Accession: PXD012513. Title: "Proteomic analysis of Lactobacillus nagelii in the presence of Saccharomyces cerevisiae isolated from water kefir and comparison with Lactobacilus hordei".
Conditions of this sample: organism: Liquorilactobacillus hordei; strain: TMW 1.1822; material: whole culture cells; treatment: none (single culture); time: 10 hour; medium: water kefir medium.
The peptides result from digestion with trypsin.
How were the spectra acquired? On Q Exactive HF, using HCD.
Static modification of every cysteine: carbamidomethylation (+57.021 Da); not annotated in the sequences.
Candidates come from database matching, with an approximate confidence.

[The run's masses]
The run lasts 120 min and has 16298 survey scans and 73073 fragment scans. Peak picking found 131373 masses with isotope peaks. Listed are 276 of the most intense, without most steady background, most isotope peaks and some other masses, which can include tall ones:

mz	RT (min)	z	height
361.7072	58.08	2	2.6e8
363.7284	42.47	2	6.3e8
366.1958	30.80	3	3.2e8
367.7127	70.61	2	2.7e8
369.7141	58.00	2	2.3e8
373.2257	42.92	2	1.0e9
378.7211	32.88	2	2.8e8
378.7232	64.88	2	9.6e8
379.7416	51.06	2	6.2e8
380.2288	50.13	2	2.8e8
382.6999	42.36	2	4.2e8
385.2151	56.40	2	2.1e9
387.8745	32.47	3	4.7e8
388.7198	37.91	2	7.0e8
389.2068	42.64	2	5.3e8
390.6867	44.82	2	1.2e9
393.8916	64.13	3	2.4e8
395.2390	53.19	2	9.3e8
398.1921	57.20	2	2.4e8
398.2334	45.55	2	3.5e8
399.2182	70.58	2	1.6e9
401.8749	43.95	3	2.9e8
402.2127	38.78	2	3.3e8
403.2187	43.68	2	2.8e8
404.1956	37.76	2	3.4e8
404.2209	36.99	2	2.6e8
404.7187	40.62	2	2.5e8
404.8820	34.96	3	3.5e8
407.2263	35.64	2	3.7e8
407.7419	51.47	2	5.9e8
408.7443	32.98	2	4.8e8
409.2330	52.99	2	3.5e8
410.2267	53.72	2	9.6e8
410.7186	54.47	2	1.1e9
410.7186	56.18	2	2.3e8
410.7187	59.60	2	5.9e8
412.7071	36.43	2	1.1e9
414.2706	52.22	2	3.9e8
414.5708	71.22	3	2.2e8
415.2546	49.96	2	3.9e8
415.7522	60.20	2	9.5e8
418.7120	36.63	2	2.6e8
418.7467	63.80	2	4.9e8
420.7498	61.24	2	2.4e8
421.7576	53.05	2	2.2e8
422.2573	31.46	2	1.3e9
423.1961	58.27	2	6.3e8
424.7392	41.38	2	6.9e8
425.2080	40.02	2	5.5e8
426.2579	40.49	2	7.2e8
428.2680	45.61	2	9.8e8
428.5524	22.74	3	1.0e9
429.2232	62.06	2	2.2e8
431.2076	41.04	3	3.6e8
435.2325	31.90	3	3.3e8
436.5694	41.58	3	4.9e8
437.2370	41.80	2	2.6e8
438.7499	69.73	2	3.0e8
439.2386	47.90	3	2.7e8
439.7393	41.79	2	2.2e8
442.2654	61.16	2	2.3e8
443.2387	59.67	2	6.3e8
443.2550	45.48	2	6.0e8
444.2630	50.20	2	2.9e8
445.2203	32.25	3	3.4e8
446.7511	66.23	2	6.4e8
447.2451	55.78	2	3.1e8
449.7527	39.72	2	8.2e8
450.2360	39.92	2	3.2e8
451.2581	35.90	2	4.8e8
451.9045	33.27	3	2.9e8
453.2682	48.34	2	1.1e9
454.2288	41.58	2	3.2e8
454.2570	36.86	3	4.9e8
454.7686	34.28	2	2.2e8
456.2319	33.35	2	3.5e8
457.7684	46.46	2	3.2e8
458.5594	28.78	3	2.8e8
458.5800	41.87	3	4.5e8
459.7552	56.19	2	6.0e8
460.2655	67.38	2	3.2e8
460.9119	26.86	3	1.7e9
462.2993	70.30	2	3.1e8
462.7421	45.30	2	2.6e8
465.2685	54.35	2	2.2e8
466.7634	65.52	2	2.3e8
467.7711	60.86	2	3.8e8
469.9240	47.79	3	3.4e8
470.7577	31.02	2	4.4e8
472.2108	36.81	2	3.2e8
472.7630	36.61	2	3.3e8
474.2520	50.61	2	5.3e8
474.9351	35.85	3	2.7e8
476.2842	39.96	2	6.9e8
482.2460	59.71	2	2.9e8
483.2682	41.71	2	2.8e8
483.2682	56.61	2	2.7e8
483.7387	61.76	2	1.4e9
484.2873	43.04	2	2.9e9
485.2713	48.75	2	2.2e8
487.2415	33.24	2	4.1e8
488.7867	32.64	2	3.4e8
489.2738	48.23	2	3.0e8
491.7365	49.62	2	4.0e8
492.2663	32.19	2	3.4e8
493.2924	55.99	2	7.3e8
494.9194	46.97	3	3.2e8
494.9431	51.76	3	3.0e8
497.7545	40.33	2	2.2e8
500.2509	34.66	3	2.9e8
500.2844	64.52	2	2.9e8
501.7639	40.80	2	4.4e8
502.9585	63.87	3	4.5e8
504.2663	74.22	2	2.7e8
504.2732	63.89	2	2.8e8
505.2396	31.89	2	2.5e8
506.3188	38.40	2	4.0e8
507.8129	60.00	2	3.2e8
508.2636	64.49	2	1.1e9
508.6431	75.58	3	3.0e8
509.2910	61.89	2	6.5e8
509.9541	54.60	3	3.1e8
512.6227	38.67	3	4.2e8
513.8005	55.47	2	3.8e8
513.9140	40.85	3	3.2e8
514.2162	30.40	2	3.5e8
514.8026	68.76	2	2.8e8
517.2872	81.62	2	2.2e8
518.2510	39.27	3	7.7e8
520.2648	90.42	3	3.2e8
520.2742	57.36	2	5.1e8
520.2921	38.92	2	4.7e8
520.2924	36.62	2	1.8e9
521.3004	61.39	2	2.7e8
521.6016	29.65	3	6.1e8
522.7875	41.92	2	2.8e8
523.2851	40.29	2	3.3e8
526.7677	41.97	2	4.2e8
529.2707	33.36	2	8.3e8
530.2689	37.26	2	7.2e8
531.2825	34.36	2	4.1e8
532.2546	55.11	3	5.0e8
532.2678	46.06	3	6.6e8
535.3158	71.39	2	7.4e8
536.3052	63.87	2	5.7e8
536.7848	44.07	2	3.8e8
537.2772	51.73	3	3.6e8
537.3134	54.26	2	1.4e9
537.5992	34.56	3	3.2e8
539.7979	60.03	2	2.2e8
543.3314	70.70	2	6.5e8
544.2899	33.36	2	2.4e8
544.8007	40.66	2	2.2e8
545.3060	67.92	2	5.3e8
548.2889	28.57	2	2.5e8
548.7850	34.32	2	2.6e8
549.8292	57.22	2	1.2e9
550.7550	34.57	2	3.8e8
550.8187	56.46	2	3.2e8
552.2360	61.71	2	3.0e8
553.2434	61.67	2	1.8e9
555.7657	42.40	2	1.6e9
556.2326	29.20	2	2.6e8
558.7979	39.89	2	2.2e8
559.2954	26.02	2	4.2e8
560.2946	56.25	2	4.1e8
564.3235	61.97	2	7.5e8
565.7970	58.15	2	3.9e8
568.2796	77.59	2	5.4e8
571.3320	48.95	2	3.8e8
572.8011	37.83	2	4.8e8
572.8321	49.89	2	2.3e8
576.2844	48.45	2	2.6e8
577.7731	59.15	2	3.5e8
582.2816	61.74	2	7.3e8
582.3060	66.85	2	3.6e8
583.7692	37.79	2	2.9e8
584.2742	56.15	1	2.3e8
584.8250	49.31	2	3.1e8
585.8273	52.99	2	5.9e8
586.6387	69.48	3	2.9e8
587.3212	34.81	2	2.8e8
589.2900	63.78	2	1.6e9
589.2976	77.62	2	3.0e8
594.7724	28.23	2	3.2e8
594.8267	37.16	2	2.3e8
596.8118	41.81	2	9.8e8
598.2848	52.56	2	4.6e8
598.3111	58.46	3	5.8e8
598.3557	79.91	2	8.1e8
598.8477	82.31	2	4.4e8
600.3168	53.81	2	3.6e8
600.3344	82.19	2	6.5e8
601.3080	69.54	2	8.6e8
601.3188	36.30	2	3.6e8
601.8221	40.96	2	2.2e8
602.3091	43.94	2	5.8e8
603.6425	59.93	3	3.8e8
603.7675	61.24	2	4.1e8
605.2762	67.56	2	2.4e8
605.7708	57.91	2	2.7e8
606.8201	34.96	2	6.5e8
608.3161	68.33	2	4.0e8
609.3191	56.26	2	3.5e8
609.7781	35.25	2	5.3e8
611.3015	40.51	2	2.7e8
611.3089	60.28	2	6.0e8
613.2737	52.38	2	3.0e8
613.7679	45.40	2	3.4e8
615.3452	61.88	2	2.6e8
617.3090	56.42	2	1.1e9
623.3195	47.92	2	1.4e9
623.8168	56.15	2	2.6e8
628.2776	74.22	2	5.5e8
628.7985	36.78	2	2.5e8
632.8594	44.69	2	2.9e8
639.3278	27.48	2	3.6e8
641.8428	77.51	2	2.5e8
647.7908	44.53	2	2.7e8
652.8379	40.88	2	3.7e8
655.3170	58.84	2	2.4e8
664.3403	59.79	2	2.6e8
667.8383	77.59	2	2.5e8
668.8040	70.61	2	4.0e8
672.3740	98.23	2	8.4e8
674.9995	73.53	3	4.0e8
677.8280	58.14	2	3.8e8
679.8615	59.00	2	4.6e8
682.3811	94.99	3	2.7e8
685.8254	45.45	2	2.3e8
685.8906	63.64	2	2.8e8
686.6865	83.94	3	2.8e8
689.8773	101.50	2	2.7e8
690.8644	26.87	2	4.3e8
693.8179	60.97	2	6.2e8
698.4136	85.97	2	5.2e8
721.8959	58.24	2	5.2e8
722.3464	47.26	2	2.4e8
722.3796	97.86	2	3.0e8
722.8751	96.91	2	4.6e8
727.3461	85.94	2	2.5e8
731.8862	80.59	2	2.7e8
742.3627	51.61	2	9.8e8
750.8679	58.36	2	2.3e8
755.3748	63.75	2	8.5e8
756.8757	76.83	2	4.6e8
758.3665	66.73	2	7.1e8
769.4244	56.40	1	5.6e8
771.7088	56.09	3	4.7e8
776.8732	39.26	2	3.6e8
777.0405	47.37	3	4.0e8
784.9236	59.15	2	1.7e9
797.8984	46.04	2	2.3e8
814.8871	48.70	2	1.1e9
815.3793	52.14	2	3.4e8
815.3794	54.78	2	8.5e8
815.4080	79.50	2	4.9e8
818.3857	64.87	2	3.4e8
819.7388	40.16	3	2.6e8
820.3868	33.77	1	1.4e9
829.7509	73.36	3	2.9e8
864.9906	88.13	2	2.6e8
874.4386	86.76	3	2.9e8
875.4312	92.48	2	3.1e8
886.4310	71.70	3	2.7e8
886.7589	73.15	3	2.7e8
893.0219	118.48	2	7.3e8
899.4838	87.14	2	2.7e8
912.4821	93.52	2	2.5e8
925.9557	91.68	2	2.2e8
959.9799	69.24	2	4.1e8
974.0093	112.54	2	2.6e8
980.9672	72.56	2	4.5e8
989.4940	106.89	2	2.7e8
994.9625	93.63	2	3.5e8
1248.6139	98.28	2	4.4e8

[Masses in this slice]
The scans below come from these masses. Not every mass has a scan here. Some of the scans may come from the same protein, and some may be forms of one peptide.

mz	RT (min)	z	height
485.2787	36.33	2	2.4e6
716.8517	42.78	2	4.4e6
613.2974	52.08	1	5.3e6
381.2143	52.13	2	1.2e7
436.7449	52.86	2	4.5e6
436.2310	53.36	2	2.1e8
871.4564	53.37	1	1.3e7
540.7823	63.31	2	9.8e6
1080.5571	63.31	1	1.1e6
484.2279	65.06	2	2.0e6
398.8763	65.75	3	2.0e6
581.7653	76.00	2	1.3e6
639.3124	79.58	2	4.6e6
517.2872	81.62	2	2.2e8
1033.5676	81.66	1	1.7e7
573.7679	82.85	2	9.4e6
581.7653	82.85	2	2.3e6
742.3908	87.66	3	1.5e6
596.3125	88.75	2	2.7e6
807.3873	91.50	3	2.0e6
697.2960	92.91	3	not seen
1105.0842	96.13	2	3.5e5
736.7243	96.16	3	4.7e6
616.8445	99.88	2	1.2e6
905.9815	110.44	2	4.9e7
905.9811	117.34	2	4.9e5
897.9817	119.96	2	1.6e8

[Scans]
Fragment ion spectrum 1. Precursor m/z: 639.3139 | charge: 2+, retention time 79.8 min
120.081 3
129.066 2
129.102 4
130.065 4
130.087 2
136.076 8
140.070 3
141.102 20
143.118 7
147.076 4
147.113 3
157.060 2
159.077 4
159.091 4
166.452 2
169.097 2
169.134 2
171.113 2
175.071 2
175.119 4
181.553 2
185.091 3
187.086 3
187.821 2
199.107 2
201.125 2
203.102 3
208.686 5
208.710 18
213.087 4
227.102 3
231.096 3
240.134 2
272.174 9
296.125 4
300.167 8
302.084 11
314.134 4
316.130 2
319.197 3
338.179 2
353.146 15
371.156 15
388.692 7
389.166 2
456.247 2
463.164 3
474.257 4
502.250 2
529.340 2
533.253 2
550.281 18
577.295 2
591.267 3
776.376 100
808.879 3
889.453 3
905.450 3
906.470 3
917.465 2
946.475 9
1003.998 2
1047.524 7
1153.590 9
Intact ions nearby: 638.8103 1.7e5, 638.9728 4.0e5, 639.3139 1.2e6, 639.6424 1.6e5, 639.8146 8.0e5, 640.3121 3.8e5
Assigned peaks: [(175.119, "y1"), (550.281, "y4"), (776.376, "y6"), (388.692, "y6^2"), (889.453, "y7"), (946.475, "y8"), (1047.524, "y9"), (231.096, "b2"), (389.166, "b4"), (502.250, "b5"), (533.253, "y4-NH3"), (213.087, "b2-H2O"), (314.134, "b3-H2O"), (371.156, "b4-H2O"), (203.102, "a2"), (474.257, "a5"), (143.118, "internal GL-CO"), (159.077, "internal TG"), (171.113, "internal GL"), (199.107, "internal PE-CO"), (227.102, "internal PE"), (120.081, "immonium F")]
Potential peptides:
* ETTGLPEPFMR: 99%
Protein: Putative tRNA (cytidine(34)-2'-O)-methyltransferase (BSQ49_03330, A0A3Q8CBN6, Liquorilactobacillus hordei)

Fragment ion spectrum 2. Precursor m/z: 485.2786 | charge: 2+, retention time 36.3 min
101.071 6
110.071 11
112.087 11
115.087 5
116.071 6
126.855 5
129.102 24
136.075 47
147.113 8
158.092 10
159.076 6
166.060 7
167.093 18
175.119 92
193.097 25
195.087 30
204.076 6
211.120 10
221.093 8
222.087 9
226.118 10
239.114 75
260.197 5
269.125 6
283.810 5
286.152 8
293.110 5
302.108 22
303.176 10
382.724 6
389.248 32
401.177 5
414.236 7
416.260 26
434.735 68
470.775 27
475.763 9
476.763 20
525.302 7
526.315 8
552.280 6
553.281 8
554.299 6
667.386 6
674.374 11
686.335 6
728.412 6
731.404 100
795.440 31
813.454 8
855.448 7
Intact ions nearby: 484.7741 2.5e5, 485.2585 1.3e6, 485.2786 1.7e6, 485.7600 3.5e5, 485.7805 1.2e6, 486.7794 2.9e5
Assigned peaks: -
Potential peptides: not identified

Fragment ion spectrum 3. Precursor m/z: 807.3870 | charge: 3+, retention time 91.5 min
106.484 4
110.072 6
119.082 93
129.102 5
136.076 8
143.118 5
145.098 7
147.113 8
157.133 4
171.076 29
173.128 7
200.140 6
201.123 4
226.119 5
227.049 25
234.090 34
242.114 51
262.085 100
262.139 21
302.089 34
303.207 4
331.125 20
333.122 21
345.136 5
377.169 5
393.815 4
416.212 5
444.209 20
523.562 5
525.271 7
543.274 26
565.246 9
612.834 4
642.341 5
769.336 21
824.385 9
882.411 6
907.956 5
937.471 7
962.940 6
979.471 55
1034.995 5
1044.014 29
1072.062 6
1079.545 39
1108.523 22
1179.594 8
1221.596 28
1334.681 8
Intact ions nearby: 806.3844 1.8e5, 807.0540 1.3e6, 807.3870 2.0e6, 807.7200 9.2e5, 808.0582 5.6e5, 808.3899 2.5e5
Assigned peaks: [(147.113, "y1"), (262.139, "y2"), (377.169, "y3"), (565.246, "y5"), (769.336, "y7"), (882.411, "y8"), (979.471, "y9"), (1108.523, "y10"), (1221.596, "y11"), (1334.681, "y12"), (907.956, "y16^2"), (1044.014, "y19^2"), (1079.545, "y20^2"), (262.085, "b2"), (333.122, "b3"), (129.102, "y1-H2O"), (1034.995, "y19-H2O^2"), (234.090, "a2"), (110.072, "immonium H")]
Potential peptides:
* TCAGTNTELHLIEPLGFSTDDK isolated at M+1: 99%
Protein: Putative tRNA (cytidine(34)-2'-O)-methyltransferase (BSQ49_03330, A0A3Q8CBN6, Liquorilactobacillus hordei)

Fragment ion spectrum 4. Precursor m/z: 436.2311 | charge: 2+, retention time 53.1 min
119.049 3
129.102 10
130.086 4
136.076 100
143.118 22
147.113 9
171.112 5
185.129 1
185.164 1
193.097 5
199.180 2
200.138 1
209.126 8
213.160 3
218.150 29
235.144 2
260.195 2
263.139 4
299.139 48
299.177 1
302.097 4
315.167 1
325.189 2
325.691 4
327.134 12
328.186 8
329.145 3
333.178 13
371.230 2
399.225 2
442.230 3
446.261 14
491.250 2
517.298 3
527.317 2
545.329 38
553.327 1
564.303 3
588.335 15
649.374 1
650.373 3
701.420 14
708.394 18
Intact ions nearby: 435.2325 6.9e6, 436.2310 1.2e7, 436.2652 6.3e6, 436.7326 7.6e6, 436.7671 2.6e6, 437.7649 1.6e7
Assigned peaks: [(147.113, "y1"), (218.150, "y2"), (333.178, "y3"), (446.261, "y4"), (545.329, "y5"), (708.394, "y6"), (327.134, "b2"), (129.102, "y1-H2O"), (130.086, "y1-NH3"), (200.138, "y2-H2O"), (315.167, "y3-H2O"), (527.317, "y5-H2O"), (299.139, "a2"), (185.164, "internal VL-CO"), (213.160, "internal VL"), (235.144, "internal YV-CO"), (263.139, "internal YV"), (328.186, "internal VLD"), (399.225, "internal VLDA"), (491.250, "internal YVLD"), (136.076, "immonium Y")]
Potential peptides:
* YYVLDAK: 99%
Protein: Fructosamine deglycase (BSQ49_12115, A0A3Q8CN03, Liquorilactobacillus hordei)

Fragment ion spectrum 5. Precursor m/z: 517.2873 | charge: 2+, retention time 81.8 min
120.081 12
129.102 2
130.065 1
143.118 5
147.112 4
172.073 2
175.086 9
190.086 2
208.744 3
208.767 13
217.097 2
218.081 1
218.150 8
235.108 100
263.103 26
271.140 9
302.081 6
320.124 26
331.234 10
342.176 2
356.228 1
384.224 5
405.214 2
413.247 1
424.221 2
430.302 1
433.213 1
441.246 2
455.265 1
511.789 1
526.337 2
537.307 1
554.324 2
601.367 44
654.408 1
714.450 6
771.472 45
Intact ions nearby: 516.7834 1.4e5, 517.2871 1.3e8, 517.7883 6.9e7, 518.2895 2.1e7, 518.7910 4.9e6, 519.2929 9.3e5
Assigned peaks: [(147.112, "y1"), (218.150, "y2"), (331.234, "y3"), (430.302, "y4"), (601.367, "y6"), (714.450, "y7"), (771.472, "y8"), (263.103, "b2"), (320.124, "b3"), (129.102, "y1-H2O"), (235.108, "a2"), (172.073, "internal GN"), (271.140, "internal GNV"), (342.176, "internal GIGN"), (384.224, "internal IGNV"), (120.081, "immonium F")]
Potential peptides:
* DFGIGNVIAK: 99%
Protein: Fructosamine deglycase (BSQ49_12115, A0A3Q8CN03, Liquorilactobacillus hordei)

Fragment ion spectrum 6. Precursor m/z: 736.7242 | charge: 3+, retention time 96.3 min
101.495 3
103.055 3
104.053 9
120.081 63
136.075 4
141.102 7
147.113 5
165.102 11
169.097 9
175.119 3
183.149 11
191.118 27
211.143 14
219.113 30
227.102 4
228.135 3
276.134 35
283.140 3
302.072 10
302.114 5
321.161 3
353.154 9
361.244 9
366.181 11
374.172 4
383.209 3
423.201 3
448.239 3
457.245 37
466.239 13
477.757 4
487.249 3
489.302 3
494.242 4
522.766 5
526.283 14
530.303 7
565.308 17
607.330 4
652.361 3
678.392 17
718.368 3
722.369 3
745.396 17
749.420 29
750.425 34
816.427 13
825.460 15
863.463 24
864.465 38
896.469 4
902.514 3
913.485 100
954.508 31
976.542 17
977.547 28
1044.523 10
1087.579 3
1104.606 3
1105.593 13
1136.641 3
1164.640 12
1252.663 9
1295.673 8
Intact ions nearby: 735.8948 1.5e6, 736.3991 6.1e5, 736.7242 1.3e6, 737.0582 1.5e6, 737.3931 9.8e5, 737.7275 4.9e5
Assigned peaks: [(175.119, "y1"), (530.303, "y5"), (745.396, "y7"), (816.427, "y8"), (913.485, "y9"), (457.245, "y9^2"), (1044.523, "y10"), (522.766, "y10^2"), (353.154, "b3"), (466.239, "b4"), (565.308, "b5"), (678.392, "b6"), (825.460, "b7"), (954.508, "b8"), (477.757, "b8^2"), (526.283, "b9^2"), (1164.640, "b10"), (1295.673, "b11"), (1136.641, "a10"), (141.102, "internal PA-CO"), (169.097, "internal PA"), (183.149, "internal PL-CO"), (211.143, "internal PL"), (227.102, "internal EP"), (228.135, "internal NI"), (283.140, "internal PAN"), (374.172, "internal FEP"), (104.053, "immonium M"), (120.081, "immonium F")]
Potential peptides:
* TNHIVLFEPLMPANTGNIAR: 99%
Protein: Putative tRNA (cytidine(34)-2'-O)-methyltransferase (BSQ49_03330, A0A3Q8CBN6, Liquorilactobacillus hordei)

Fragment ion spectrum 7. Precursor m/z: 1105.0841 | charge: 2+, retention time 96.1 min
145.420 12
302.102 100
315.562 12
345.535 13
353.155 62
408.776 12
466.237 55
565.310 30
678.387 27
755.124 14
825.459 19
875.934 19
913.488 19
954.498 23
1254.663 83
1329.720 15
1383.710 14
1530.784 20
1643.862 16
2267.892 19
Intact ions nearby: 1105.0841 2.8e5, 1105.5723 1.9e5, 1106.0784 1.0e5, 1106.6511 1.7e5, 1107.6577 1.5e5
Assigned peaks: [(913.488, "y9"), (1254.663, "y12"), (1383.710, "y13"), (1530.784, "y14"), (1643.862, "y15"), (353.155, "b3"), (466.237, "b4"), (565.310, "b5"), (678.387, "b6"), (825.459, "b7"), (954.498, "b8")]
Potential peptides:
* TNHIVLFEPLMPANTGNIAR isolated at M+1: 90%
Protein: Putative tRNA (cytidine(34)-2'-O)-methyltransferase (BSQ49_03330, A0A3Q8CBN6, Liquorilactobacillus hordei)

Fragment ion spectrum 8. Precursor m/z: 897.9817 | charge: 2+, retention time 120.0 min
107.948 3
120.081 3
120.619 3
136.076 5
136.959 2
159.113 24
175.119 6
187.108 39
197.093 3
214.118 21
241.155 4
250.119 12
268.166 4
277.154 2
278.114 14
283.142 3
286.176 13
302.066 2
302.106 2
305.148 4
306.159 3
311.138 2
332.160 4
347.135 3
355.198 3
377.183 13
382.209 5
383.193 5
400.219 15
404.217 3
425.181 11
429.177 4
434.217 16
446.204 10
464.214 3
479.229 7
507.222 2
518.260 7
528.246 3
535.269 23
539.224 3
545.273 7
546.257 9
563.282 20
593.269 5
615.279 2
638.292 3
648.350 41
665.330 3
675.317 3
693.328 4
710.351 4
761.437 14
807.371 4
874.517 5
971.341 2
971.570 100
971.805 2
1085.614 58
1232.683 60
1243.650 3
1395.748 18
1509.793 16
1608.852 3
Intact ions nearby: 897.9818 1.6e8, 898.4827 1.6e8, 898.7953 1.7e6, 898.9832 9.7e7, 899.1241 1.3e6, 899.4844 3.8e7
Assigned peaks: [(175.119, "y1"), (306.159, "y2"), (434.217, "y4"), (535.269, "y5"), (648.350, "y6"), (761.437, "y7"), (874.517, "y8"), (971.570, "y9"), (1085.614, "y10"), (1232.683, "y11"), (1395.748, "y12"), (1509.793, "y13"), (1608.852, "y14"), (187.108, "b2"), (286.176, "b3"), (400.219, "b4"), (563.282, "b5"), (710.351, "b6"), (268.166, "b3-H2O"), (382.209, "b4-H2O"), (383.193, "b4-NH3"), (545.273, "b5-H2O"), (546.257, "b5-NH3"), (693.328, "b6-NH3"), (807.371, "b7-NH3"), (159.113, "a2"), (214.118, "internal VN"), (250.119, "internal NY-CO"), (278.114, "internal NY"), (283.142, "internal YF-CO"), (311.138, "internal YF"), (377.183, "internal VNY"), (425.181, "internal NYF"), (539.224, "internal NYFN"), (120.081, "immonium F"), (136.076, "immonium Y")]
Potential peptides:
* SVVNYFNPLILTGAMR: 99%
Protein: Fructosamine deglycase (BSQ49_12115, A0A3Q8CN03, Liquorilactobacillus hordei)

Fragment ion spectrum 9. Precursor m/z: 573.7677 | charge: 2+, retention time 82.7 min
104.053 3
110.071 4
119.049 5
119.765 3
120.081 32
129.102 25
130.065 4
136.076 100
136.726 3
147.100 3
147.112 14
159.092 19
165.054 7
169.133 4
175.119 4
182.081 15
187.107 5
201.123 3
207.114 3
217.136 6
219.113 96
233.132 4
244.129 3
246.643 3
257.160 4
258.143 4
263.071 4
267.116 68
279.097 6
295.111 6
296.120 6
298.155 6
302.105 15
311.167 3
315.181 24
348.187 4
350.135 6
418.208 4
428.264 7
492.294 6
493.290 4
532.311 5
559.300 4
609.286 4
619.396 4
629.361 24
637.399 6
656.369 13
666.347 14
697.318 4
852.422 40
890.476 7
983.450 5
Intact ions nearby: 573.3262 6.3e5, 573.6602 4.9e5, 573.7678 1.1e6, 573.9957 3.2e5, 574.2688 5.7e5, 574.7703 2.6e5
Assigned peaks: [(182.081, "y1"), (296.120, "y2"), (666.347, "y5"), (852.422, "y6"), (983.450, "y7"), (295.111, "b2"), (609.286, "b4"), (279.097, "y2-NH3"), (418.208, "y6-NH3^2"), (267.116, "a2"), (315.181, "internal WK"), (428.264, "internal WKL"), (104.053, "immonium M"), (136.076, "immonium Y"), (159.092, "immonium W")]
Potential peptides:
* YMWKLENY: 99%
Protein: Fructosamine deglycase (BSQ49_12115, A0A3Q8CN03, Liquorilactobacillus hordei)

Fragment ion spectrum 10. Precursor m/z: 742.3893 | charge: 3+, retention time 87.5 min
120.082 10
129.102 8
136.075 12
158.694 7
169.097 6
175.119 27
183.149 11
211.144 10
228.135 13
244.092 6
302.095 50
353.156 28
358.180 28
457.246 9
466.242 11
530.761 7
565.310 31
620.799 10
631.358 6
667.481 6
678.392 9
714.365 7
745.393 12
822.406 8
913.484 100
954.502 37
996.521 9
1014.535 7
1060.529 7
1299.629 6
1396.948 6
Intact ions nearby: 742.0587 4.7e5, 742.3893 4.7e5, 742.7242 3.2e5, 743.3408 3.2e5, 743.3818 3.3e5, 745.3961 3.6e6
Assigned peaks: [(175.119, "y1"), (631.358, "y6"), (745.393, "y7"), (913.484, "y9"), (457.246, "y9^2"), (1060.529, "y10"), (530.761, "y10^2"), (353.156, "b3"), (466.242, "b4"), (565.310, "b5"), (678.392, "b6"), (954.502, "b8"), (996.521, "y18-NH3^2"), (169.097, "internal PA"), (183.149, "internal PL-CO"), (211.144, "internal PL"), (228.135, "internal NI"), (358.180, "internal PLM(ox)"), (120.082, "immonium F")]
Potential peptides:
* TNHIVLFEPLM(ox)PANTGNIAR isolated at M+1: 99%
Protein: Putative tRNA (cytidine(34)-2'-O)-methyltransferase (BSQ49_03330, A0A3Q8CBN6, Liquorilactobacillus hordei)

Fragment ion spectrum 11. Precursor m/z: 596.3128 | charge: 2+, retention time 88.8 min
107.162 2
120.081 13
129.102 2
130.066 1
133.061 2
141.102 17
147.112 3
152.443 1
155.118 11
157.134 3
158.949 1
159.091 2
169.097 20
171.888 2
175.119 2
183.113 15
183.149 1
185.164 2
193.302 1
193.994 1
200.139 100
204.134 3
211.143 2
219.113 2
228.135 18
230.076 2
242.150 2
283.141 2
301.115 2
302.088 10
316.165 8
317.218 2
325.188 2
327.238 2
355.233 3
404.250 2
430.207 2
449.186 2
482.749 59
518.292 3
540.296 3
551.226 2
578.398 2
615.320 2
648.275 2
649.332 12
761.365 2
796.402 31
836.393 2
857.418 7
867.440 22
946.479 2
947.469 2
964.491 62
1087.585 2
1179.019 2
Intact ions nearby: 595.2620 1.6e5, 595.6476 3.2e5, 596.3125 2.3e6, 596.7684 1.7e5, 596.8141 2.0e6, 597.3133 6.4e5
Assigned peaks: [(147.112, "y1"), (204.134, "y2"), (317.218, "y3"), (404.250, "y4"), (518.292, "y5"), (649.332, "y6"), (796.402, "y7"), (867.440, "y8"), (964.491, "y9"), (482.749, "y9^2"), (228.135, "b2"), (325.188, "b3"), (129.102, "y1-H2O"), (316.165, "y6-H2O^2"), (946.479, "y9-H2O"), (947.469, "y9-NH3"), (200.139, "a2"), (141.102, "internal PA-CO"), (169.097, "internal PA"), (183.149, "internal LP-CO"), (211.143, "internal LP"), (219.113, "internal AF"), (120.081, "immonium F")]
Potential peptides:
* NLPAFMNSLGK: 99%
Protein: Putative tRNA (cytidine(34)-2'-O)-methyltransferase (BSQ49_03330, A0A3Q8CBN6, Liquorilactobacillus hordei)

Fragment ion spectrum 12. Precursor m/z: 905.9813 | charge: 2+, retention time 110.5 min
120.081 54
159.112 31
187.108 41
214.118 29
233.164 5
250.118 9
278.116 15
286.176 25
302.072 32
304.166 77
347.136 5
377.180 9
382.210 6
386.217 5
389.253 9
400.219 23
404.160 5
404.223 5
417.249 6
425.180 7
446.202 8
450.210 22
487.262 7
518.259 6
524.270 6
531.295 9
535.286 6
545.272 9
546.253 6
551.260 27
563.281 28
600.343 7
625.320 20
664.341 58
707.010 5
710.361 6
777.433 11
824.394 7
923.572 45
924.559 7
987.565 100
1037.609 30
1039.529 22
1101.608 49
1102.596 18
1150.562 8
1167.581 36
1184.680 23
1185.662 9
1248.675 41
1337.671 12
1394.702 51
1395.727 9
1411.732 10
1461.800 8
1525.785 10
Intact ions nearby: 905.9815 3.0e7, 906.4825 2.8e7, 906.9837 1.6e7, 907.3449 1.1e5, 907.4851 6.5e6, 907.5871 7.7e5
Compared with scan 8, the neutral mass is about 16.00 Da heavier. Shared peaks include scan 8's b2, b3, b4 and b5. Moved by the same mass: that scan's y4 to 450.210, y5 to 551.260, y6 to 664.341, y7 to 777.433, y9 to 987.565.
Assigned peaks: [(450.210, "y4"), (551.260, "y5"), (664.341, "y6"), (777.433, "y7"), (987.565, "y9"), (1101.608, "y10"), (1248.675, "y11"), (1411.732, "y12"), (1525.785, "y13"), (187.108, "b2"), (286.176, "b3"), (400.219, "b4"), (563.281, "b5"), (824.394, "b7"), (386.217, "y4-CH4SO"), (487.262, "y5-CH4SO"), (600.343, "y6-CH4SO"), (923.572, "y9-CH4SO"), (1037.609, "y10-CH4SO"), (1184.680, "y11-CH4SO"), (1394.702, "y12-NH3"), (382.210, "b4-H2O"), (545.272, "b5-H2O"), (546.253, "b5-NH3"), (159.112, "a2"), (535.286, "a5"), (214.118, "internal VN"), (250.118, "internal NY-CO"), (278.116, "internal NY"), (377.180, "internal VNY"), (425.180, "internal NYF"), (120.081, "immonium F")]
Potential peptides:
* SVVNYFNPLILTGAM(ox)R: 99%
Protein: Fructosamine deglycase (BSQ49_12115, A0A3Q8CN03, Liquorilactobacillus hordei)

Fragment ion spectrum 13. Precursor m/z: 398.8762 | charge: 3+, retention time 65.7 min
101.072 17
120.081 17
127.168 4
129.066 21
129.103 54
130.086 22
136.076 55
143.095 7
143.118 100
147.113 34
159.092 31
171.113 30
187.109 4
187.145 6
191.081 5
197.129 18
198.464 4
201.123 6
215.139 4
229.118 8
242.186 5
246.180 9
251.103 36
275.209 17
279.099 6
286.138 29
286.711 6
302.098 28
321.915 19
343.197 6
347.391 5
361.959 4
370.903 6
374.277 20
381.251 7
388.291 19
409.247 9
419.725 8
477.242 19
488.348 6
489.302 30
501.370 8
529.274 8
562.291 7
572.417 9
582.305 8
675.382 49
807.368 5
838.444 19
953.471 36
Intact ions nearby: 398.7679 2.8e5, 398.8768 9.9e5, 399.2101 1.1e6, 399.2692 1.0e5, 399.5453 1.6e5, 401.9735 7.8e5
Assigned peaks: [(147.113, "y1"), (246.180, "y2"), (374.277, "y3"), (489.302, "y4"), (675.382, "y5"), (838.444, "y6"), (419.725, "y6^2"), (953.471, "y7"), (477.242, "y7^2"), (562.291, "y9^2"), (129.066, "b2"), (129.103, "y1-H2O"), (130.086, "y1-NH3"), (101.072, "a2"), (143.118, "internal GL-CO"), (171.113, "internal GL"), (201.123, "internal LD-CO"), (229.118, "internal LD"), (251.103, "internal DY-CO"), (279.099, "internal DY"), (286.138, "internal GLD"), (343.197, "internal DKV"), (529.274, "internal WDKV"), (136.076, "immonium Y"), (159.092, "immonium W")]
Potential peptides:
* AGLDYWDKVK: 99%
Protein: Putative tRNA (cytidine(34)-2'-O)-methyltransferase (BSQ49_03330, A0A3Q8CBN6, Liquorilactobacillus hordei)

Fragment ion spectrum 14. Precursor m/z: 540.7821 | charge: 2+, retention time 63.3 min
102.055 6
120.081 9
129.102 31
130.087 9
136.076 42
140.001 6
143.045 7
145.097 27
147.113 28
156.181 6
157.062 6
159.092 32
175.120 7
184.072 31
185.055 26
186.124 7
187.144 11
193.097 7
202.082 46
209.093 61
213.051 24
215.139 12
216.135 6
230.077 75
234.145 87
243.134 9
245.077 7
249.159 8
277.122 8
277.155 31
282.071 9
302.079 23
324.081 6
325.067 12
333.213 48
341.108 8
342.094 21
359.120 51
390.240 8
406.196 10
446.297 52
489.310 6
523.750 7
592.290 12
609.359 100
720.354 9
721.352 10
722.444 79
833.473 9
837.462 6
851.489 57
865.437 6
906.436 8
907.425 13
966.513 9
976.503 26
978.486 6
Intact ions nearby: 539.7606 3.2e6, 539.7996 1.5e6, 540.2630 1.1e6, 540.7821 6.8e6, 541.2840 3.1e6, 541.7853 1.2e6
Assigned peaks: [(147.113, "y1"), (234.145, "y2"), (333.213, "y3"), (446.297, "y4"), (609.359, "y5"), (722.444, "y6"), (851.489, "y7"), (966.513, "y8"), (230.077, "b2"), (359.120, "b3"), (129.102, "y1-H2O"), (130.087, "y1-NH3"), (216.135, "y2-H2O"), (215.139, "y4-NH3^2"), (833.473, "y7-H2O"), (213.051, "b2-NH3"), (341.108, "b3-H2O"), (342.094, "b3-NH3"), (202.082, "a2"), (243.134, "internal EL"), (245.077, "internal DE"), (249.159, "internal LY-CO"), (277.155, "internal LY"), (390.240, "internal LYL"), (406.196, "internal ELY"), (489.310, "internal LYLV"), (102.055, "immonium E"), (136.076, "immonium Y")]
Potential peptides:
* NDELYLVSK: 99%
Protein: Putative tRNA (cytidine(34)-2'-O)-methyltransferase (BSQ49_03330, A0A3Q8CBN6, Liquorilactobacillus hordei)

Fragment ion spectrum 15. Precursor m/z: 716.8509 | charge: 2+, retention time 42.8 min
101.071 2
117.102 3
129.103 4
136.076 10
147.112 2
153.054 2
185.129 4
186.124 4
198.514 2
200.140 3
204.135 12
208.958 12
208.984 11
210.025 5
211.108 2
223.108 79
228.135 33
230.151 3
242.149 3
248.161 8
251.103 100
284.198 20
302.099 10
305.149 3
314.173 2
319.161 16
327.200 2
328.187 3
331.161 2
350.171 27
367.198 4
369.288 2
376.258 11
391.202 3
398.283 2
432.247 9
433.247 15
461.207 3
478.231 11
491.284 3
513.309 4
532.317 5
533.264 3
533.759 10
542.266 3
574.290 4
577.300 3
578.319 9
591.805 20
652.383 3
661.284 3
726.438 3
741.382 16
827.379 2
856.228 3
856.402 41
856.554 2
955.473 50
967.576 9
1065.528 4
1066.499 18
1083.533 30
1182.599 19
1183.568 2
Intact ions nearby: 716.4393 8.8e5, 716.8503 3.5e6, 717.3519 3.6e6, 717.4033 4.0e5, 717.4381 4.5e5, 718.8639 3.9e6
Assigned peaks: [(147.112, "y1"), (248.161, "y2"), (376.258, "y3"), (491.284, "y4"), (578.319, "y5"), (741.382, "y6"), (856.402, "y7"), (955.473, "y8"), (1083.533, "y9"), (542.266, "y9^2"), (1182.599, "y10"), (591.805, "y10^2"), (251.103, "b2"), (350.171, "b3"), (478.231, "b4"), (577.300, "b5"), (129.103, "y1-H2O"), (230.151, "y2-H2O"), (1065.528, "y9-H2O"), (1066.499, "y9-NH3"), (533.264, "y9-H2O^2"), (533.759, "y9-NH3^2"), (461.207, "b4-NH3"), (223.108, "a2"), (200.140, "internal VQ-CO"), (228.135, "internal VQ"), (331.161, "internal SDK"), (101.071, "immonium Q"), (136.076, "immonium Y")]
Potential peptides:
* SYVQVDYSDKTK: 99%
Protein: Putative tRNA (cytidine(34)-2'-O)-methyltransferase (BSQ49_03330, A0A3Q8CBN6, Liquorilactobacillus hordei)

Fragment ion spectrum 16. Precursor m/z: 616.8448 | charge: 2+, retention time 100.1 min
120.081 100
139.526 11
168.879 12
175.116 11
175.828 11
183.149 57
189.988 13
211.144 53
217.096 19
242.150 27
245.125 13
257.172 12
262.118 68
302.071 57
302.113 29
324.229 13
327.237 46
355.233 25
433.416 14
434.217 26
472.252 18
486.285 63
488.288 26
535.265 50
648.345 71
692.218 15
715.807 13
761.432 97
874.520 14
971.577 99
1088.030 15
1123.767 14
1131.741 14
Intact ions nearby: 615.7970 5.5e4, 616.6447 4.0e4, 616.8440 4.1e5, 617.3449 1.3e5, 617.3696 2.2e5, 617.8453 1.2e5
Compared with scan 8, the neutral mass is about 562.27 Da lighter. Recurring here: that scan's y1, y4, y5, y6, y7, y8 and y9.
Assigned peaks: [(175.116, "y1"), (434.217, "y4"), (535.265, "y5"), (648.345, "y6"), (761.432, "y7"), (874.520, "y8"), (971.577, "y9"), (486.285, "y9^2"), (262.118, "b2"), (472.252, "b4"), (183.149, "internal PL-CO"), (211.144, "internal PL"), (324.229, "internal PLI"), (120.081, "immonium F")]
Potential peptides:
* FNPLILTGAMR: 99%
Protein: Fructosamine deglycase (BSQ49_12115, A0A3Q8CN03, Liquorilactobacillus hordei)

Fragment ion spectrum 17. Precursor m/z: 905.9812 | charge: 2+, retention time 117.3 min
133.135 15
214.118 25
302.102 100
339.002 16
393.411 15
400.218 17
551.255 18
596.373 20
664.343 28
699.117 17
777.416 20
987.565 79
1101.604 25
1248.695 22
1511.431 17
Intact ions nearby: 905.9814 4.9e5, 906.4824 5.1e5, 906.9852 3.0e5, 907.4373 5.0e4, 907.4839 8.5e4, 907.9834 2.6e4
The same precursor as scan 12, but 7 min later. Recurring here: that scan's b4, y5, y6, y7, y9 and y10.
Assigned peaks: [(551.255, "y5"), (664.343, "y6"), (777.416, "y7"), (987.565, "y9"), (1101.604, "y10"), (400.218, "b4"), (214.118, "internal VN")]
Potential peptides:
* SVVNYFNPLILTGAM(ox)R: 90%
Protein: Fructosamine deglycase (BSQ49_12115, A0A3Q8CN03, Liquorilactobacillus hordei)

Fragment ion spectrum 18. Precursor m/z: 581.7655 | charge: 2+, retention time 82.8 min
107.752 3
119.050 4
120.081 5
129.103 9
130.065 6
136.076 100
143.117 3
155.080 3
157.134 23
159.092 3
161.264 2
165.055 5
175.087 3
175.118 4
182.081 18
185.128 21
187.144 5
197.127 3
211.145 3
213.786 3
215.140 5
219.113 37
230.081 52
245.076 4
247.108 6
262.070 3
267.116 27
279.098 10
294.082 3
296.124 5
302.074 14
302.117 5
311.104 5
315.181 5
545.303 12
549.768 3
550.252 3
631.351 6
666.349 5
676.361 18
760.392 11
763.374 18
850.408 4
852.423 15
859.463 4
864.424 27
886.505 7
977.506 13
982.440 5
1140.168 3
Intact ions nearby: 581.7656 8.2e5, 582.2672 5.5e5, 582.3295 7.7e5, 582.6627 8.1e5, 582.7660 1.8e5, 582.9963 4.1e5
Relative to scan 9, this peptide measures about 16.00 Da heavier. The peaks in common include scan 9's y1, y2, y5 and y6. Shifted by that mass: scan 9's b2 to 311.104.
Assigned peaks: [(182.081, "y1"), (296.124, "y2"), (666.349, "y5"), (852.423, "y6"), (311.104, "b2"), (279.098, "y2-NH3"), (982.440, "y7-NH3"), (247.108, "b2-CH4SO"), (549.768, "prec-CH4SO^2"), (136.076, "immonium Y"), (159.092, "immonium W")]
Potential peptides:
* YM(ox)WKLENY: 99%
Protein: Fructosamine deglycase (BSQ49_12115, A0A3Q8CN03, Liquorilactobacillus hordei)

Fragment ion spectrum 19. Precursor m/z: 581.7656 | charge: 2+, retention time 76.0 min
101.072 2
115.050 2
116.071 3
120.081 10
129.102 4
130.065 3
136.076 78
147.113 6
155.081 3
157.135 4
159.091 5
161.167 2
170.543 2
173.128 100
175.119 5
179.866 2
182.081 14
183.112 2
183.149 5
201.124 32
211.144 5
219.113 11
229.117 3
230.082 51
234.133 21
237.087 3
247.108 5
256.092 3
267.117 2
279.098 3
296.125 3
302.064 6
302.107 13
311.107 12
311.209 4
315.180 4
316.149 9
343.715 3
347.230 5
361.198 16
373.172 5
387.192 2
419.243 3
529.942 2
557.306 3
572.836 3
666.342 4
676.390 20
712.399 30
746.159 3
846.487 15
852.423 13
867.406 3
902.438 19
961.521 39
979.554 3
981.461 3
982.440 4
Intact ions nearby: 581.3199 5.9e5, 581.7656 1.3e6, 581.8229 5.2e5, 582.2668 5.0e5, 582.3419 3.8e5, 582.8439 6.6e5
The same precursor as scan 18, but 7 min earlier. Shared peaks include that scan's b2, y1, y2, y5 and y6.
Assigned peaks: [(182.081, "y1"), (296.125, "y2"), (666.342, "y5"), (852.423, "y6"), (311.107, "b2"), (867.406, "b6"), (981.461, "b7"), (279.098, "y2-NH3"), (982.440, "y7-NH3"), (247.108, "b2-CH4SO"), (557.306, "internal WKLE"), (136.076, "immonium Y"), (159.091, "immonium W")]
Potential peptides:
* YM(ox)WKLENY: 99%
Protein: Fructosamine deglycase (BSQ49_12115, A0A3Q8CN03, Liquorilactobacillus hordei)
Likely co-fragmented peptide: SLDGITDITVK/2 at m/z 581.32, with y1 147.113, b2 201.124, b3 316.149, y3 347.230, b4 373.172, y6 676.390, y9 961.521

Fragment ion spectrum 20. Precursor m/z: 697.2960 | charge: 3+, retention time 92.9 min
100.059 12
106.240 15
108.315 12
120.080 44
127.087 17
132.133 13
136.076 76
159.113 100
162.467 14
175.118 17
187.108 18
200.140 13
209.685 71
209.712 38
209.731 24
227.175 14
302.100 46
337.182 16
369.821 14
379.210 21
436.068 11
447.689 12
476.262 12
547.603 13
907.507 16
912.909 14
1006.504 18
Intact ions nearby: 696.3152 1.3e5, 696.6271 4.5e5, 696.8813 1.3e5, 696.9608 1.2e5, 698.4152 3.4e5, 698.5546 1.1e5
Assigned peaks: -
Potential peptides: unidentified

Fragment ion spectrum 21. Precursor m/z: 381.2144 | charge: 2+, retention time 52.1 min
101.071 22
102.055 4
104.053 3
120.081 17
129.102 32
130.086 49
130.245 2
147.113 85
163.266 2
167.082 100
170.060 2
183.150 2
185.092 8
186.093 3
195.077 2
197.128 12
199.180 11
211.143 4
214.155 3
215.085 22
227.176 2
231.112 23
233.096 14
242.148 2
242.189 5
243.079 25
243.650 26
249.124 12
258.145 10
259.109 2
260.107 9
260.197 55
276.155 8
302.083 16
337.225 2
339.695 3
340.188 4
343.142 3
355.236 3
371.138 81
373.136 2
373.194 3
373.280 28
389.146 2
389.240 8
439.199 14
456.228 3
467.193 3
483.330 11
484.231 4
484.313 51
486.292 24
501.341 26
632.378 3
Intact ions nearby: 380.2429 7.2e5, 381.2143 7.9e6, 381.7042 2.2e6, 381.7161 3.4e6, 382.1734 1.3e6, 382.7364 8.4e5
Assigned peaks: [(147.113, "y1"), (276.155, "y2"), (389.240, "y3"), (242.148, "b3"), (373.194, "b4"), (129.102, "y1-H2O"), (130.086, "y1-NH3"), (258.145, "y2-H2O"), (214.155, "a3"), (102.055, "immonium E"), (104.053, "immonium M")]
Potential peptides:
* LGAMLEK: 40%
Protein: ATP-binding protein (MCX1, A6ZLG5, Saccharomyces cerevisiae), if the peptide is right

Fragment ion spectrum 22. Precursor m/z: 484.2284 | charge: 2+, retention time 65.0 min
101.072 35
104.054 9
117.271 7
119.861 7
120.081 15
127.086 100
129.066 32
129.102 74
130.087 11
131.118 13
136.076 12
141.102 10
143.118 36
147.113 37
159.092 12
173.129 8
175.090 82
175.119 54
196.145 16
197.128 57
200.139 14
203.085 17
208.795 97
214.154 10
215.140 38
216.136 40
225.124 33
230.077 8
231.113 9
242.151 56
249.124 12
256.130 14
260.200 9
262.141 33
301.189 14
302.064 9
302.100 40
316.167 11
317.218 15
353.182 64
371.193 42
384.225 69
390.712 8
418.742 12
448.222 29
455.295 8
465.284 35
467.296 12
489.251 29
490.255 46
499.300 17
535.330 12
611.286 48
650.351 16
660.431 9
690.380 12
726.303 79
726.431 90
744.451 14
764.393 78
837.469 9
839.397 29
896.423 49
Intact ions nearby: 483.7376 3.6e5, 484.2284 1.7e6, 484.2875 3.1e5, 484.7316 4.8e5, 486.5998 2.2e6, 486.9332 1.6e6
Against scan 13, the neutral mass is about 227.16 Da lighter. The peaks in common include that scan's b2 and y1. Moved by the same mass: scan 13's y4 to 262.141 (y2 here), y5 to 448.222 (y3 here), y6 to 611.286 (y4 here), y7 to 726.303 (y5 here).
Assigned peaks: [(147.113, "y1"), (262.141, "y2"), (448.222, "y3"), (611.286, "y4"), (726.303, "y5"), (839.397, "y6"), (896.423, "y7"), (129.066, "b2"), (242.151, "b3"), (129.102, "y1-H2O"), (130.087, "y1-NH3"), (101.072, "a2"), (214.154, "a3"), (136.076, "immonium Y"), (159.092, "immonium W")]
Potential peptides:
* AGLDYWDK: 99%
Protein: Putative tRNA (cytidine(34)-2'-O)-methyltransferase (BSQ49_03330, A0A3Q8CBN6, Liquorilactobacillus hordei)
Likely co-fragmented peptide: AMNDAFGIK/2 at m/z 483.74, with b2 203.085, y2 260.200, y3 317.218, y5 535.330, y6 650.351, y7 764.393

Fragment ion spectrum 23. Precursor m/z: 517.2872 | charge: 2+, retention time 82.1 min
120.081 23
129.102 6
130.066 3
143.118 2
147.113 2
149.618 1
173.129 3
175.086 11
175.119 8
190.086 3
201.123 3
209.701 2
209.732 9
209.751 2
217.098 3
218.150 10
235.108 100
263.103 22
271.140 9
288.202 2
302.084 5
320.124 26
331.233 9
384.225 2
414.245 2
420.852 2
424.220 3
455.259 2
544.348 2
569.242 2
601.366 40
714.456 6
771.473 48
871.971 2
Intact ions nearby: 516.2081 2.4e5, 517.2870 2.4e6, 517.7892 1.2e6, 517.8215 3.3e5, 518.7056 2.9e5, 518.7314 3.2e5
The same precursor as scan 5 and at about the same time. Recurring here: that scan's b2, b3, y1, y2, y3, y6, y7 and y8.
Assigned peaks: [(147.113, "y1"), (218.150, "y2"), (331.233, "y3"), (544.348, "y5"), (601.366, "y6"), (714.456, "y7"), (771.473, "y8"), (263.103, "b2"), (320.124, "b3"), (129.102, "y1-H2O"), (201.123, "y2-NH3"), (235.108, "a2"), (271.140, "internal GNV"), (384.225, "internal IGNV"), (120.081, "immonium F")]
Potential peptides:
* DFGIGNVIAK: 99%
Protein: Fructosamine deglycase (BSQ49_12115, A0A3Q8CN03, Liquorilactobacillus hordei)

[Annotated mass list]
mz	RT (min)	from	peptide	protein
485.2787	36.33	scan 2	unassigned	-
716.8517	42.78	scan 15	SYVQVDYSDKTK	Putative tRNA (cytidine(34)-2'-O)-methyltransferase (A0A3Q8CBN6)
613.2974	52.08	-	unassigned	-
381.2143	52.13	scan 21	LGAMLEK (only a guess)	MCX1, if the peptide is right
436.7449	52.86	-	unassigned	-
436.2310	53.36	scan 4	YYVLDAK	Fructosamine deglycase (A0A3Q8CN03)
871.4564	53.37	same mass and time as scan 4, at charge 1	YYVLDAK	Fructosamine deglycase (A0A3Q8CN03)
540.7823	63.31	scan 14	NDELYLVSK	Putative tRNA (cytidine(34)-2'-O)-methyltransferase (A0A3Q8CBN6)
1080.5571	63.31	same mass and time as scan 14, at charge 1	NDELYLVSK	Putative tRNA (cytidine(34)-2'-O)-methyltransferase (A0A3Q8CBN6)
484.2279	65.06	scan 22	AGLDYWDK	Putative tRNA (cytidine(34)-2'-O)-methyltransferase (A0A3Q8CBN6)
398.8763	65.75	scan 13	AGLDYWDKVK	Putative tRNA (cytidine(34)-2'-O)-methyltransferase (A0A3Q8CBN6)
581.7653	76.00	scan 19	YM(ox)WKLENY	Fructosamine deglycase (A0A3Q8CN03)
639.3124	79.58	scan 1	ETTGLPEPFMR	Putative tRNA (cytidine(34)-2'-O)-methyltransferase (A0A3Q8CBN6)
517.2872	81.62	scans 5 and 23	DFGIGNVIAK	Fructosamine deglycase (A0A3Q8CN03)
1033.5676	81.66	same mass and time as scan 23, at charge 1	DFGIGNVIAK	Fructosamine deglycase (A0A3Q8CN03)
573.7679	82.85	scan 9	YMWKLENY	Fructosamine deglycase (A0A3Q8CN03)
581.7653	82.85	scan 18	YM(ox)WKLENY	Fructosamine deglycase (A0A3Q8CN03)
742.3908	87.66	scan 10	TNHIVLFEPLM(ox)PANTGNIAR isolated at M+1	Putative tRNA (cytidine(34)-2'-O)-methyltransferase (A0A3Q8CBN6)
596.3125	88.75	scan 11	NLPAFMNSLGK	Putative tRNA (cytidine(34)-2'-O)-methyltransferase (A0A3Q8CBN6)
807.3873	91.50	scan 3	TCAGTNTELHLIEPLGFSTDDK isolated at M+1	Putative tRNA (cytidine(34)-2'-O)-methyltransferase (A0A3Q8CBN6)
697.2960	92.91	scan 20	unassigned	-
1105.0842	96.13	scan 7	TNHIVLFEPLMPANTGNIAR isolated at M+1	Putative tRNA (cytidine(34)-2'-O)-methyltransferase (A0A3Q8CBN6)
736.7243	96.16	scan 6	TNHIVLFEPLMPANTGNIAR	Putative tRNA (cytidine(34)-2'-O)-methyltransferase (A0A3Q8CBN6)
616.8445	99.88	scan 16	FNPLILTGAMR	Fructosamine deglycase (A0A3Q8CN03)
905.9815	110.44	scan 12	SVVNYFNPLILTGAM(ox)R	Fructosamine deglycase (A0A3Q8CN03)
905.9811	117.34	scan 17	SVVNYFNPLILTGAM(ox)R	Fructosamine deglycase (A0A3Q8CN03)
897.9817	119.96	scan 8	SVVNYFNPLILTGAMR	Fructosamine deglycase (A0A3Q8CN03)

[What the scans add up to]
- Scans 1, 3, 6, 7, 10, 11, 13, 14, 15 and 22: 8 peptides of Putative tRNA (cytidine(34)-2'-O)-methyltransferase (BSQ49_03330, A0A3Q8CBN6, Liquorilactobacillus hordei). These scans cover residues 2-43, 48-57, 63-82, 87-98 and 107-117 of its 170 residues.
- Scans 4, 5, 8, 9, 12, 16, 17, 18, 19 and 23: 5 peptides of Fructosamine deglycase (BSQ49_12115, A0A3Q8CN03, Liquorilactobacillus hordei). These scans cover residues 265-297 and 316-323 of its 323 residues.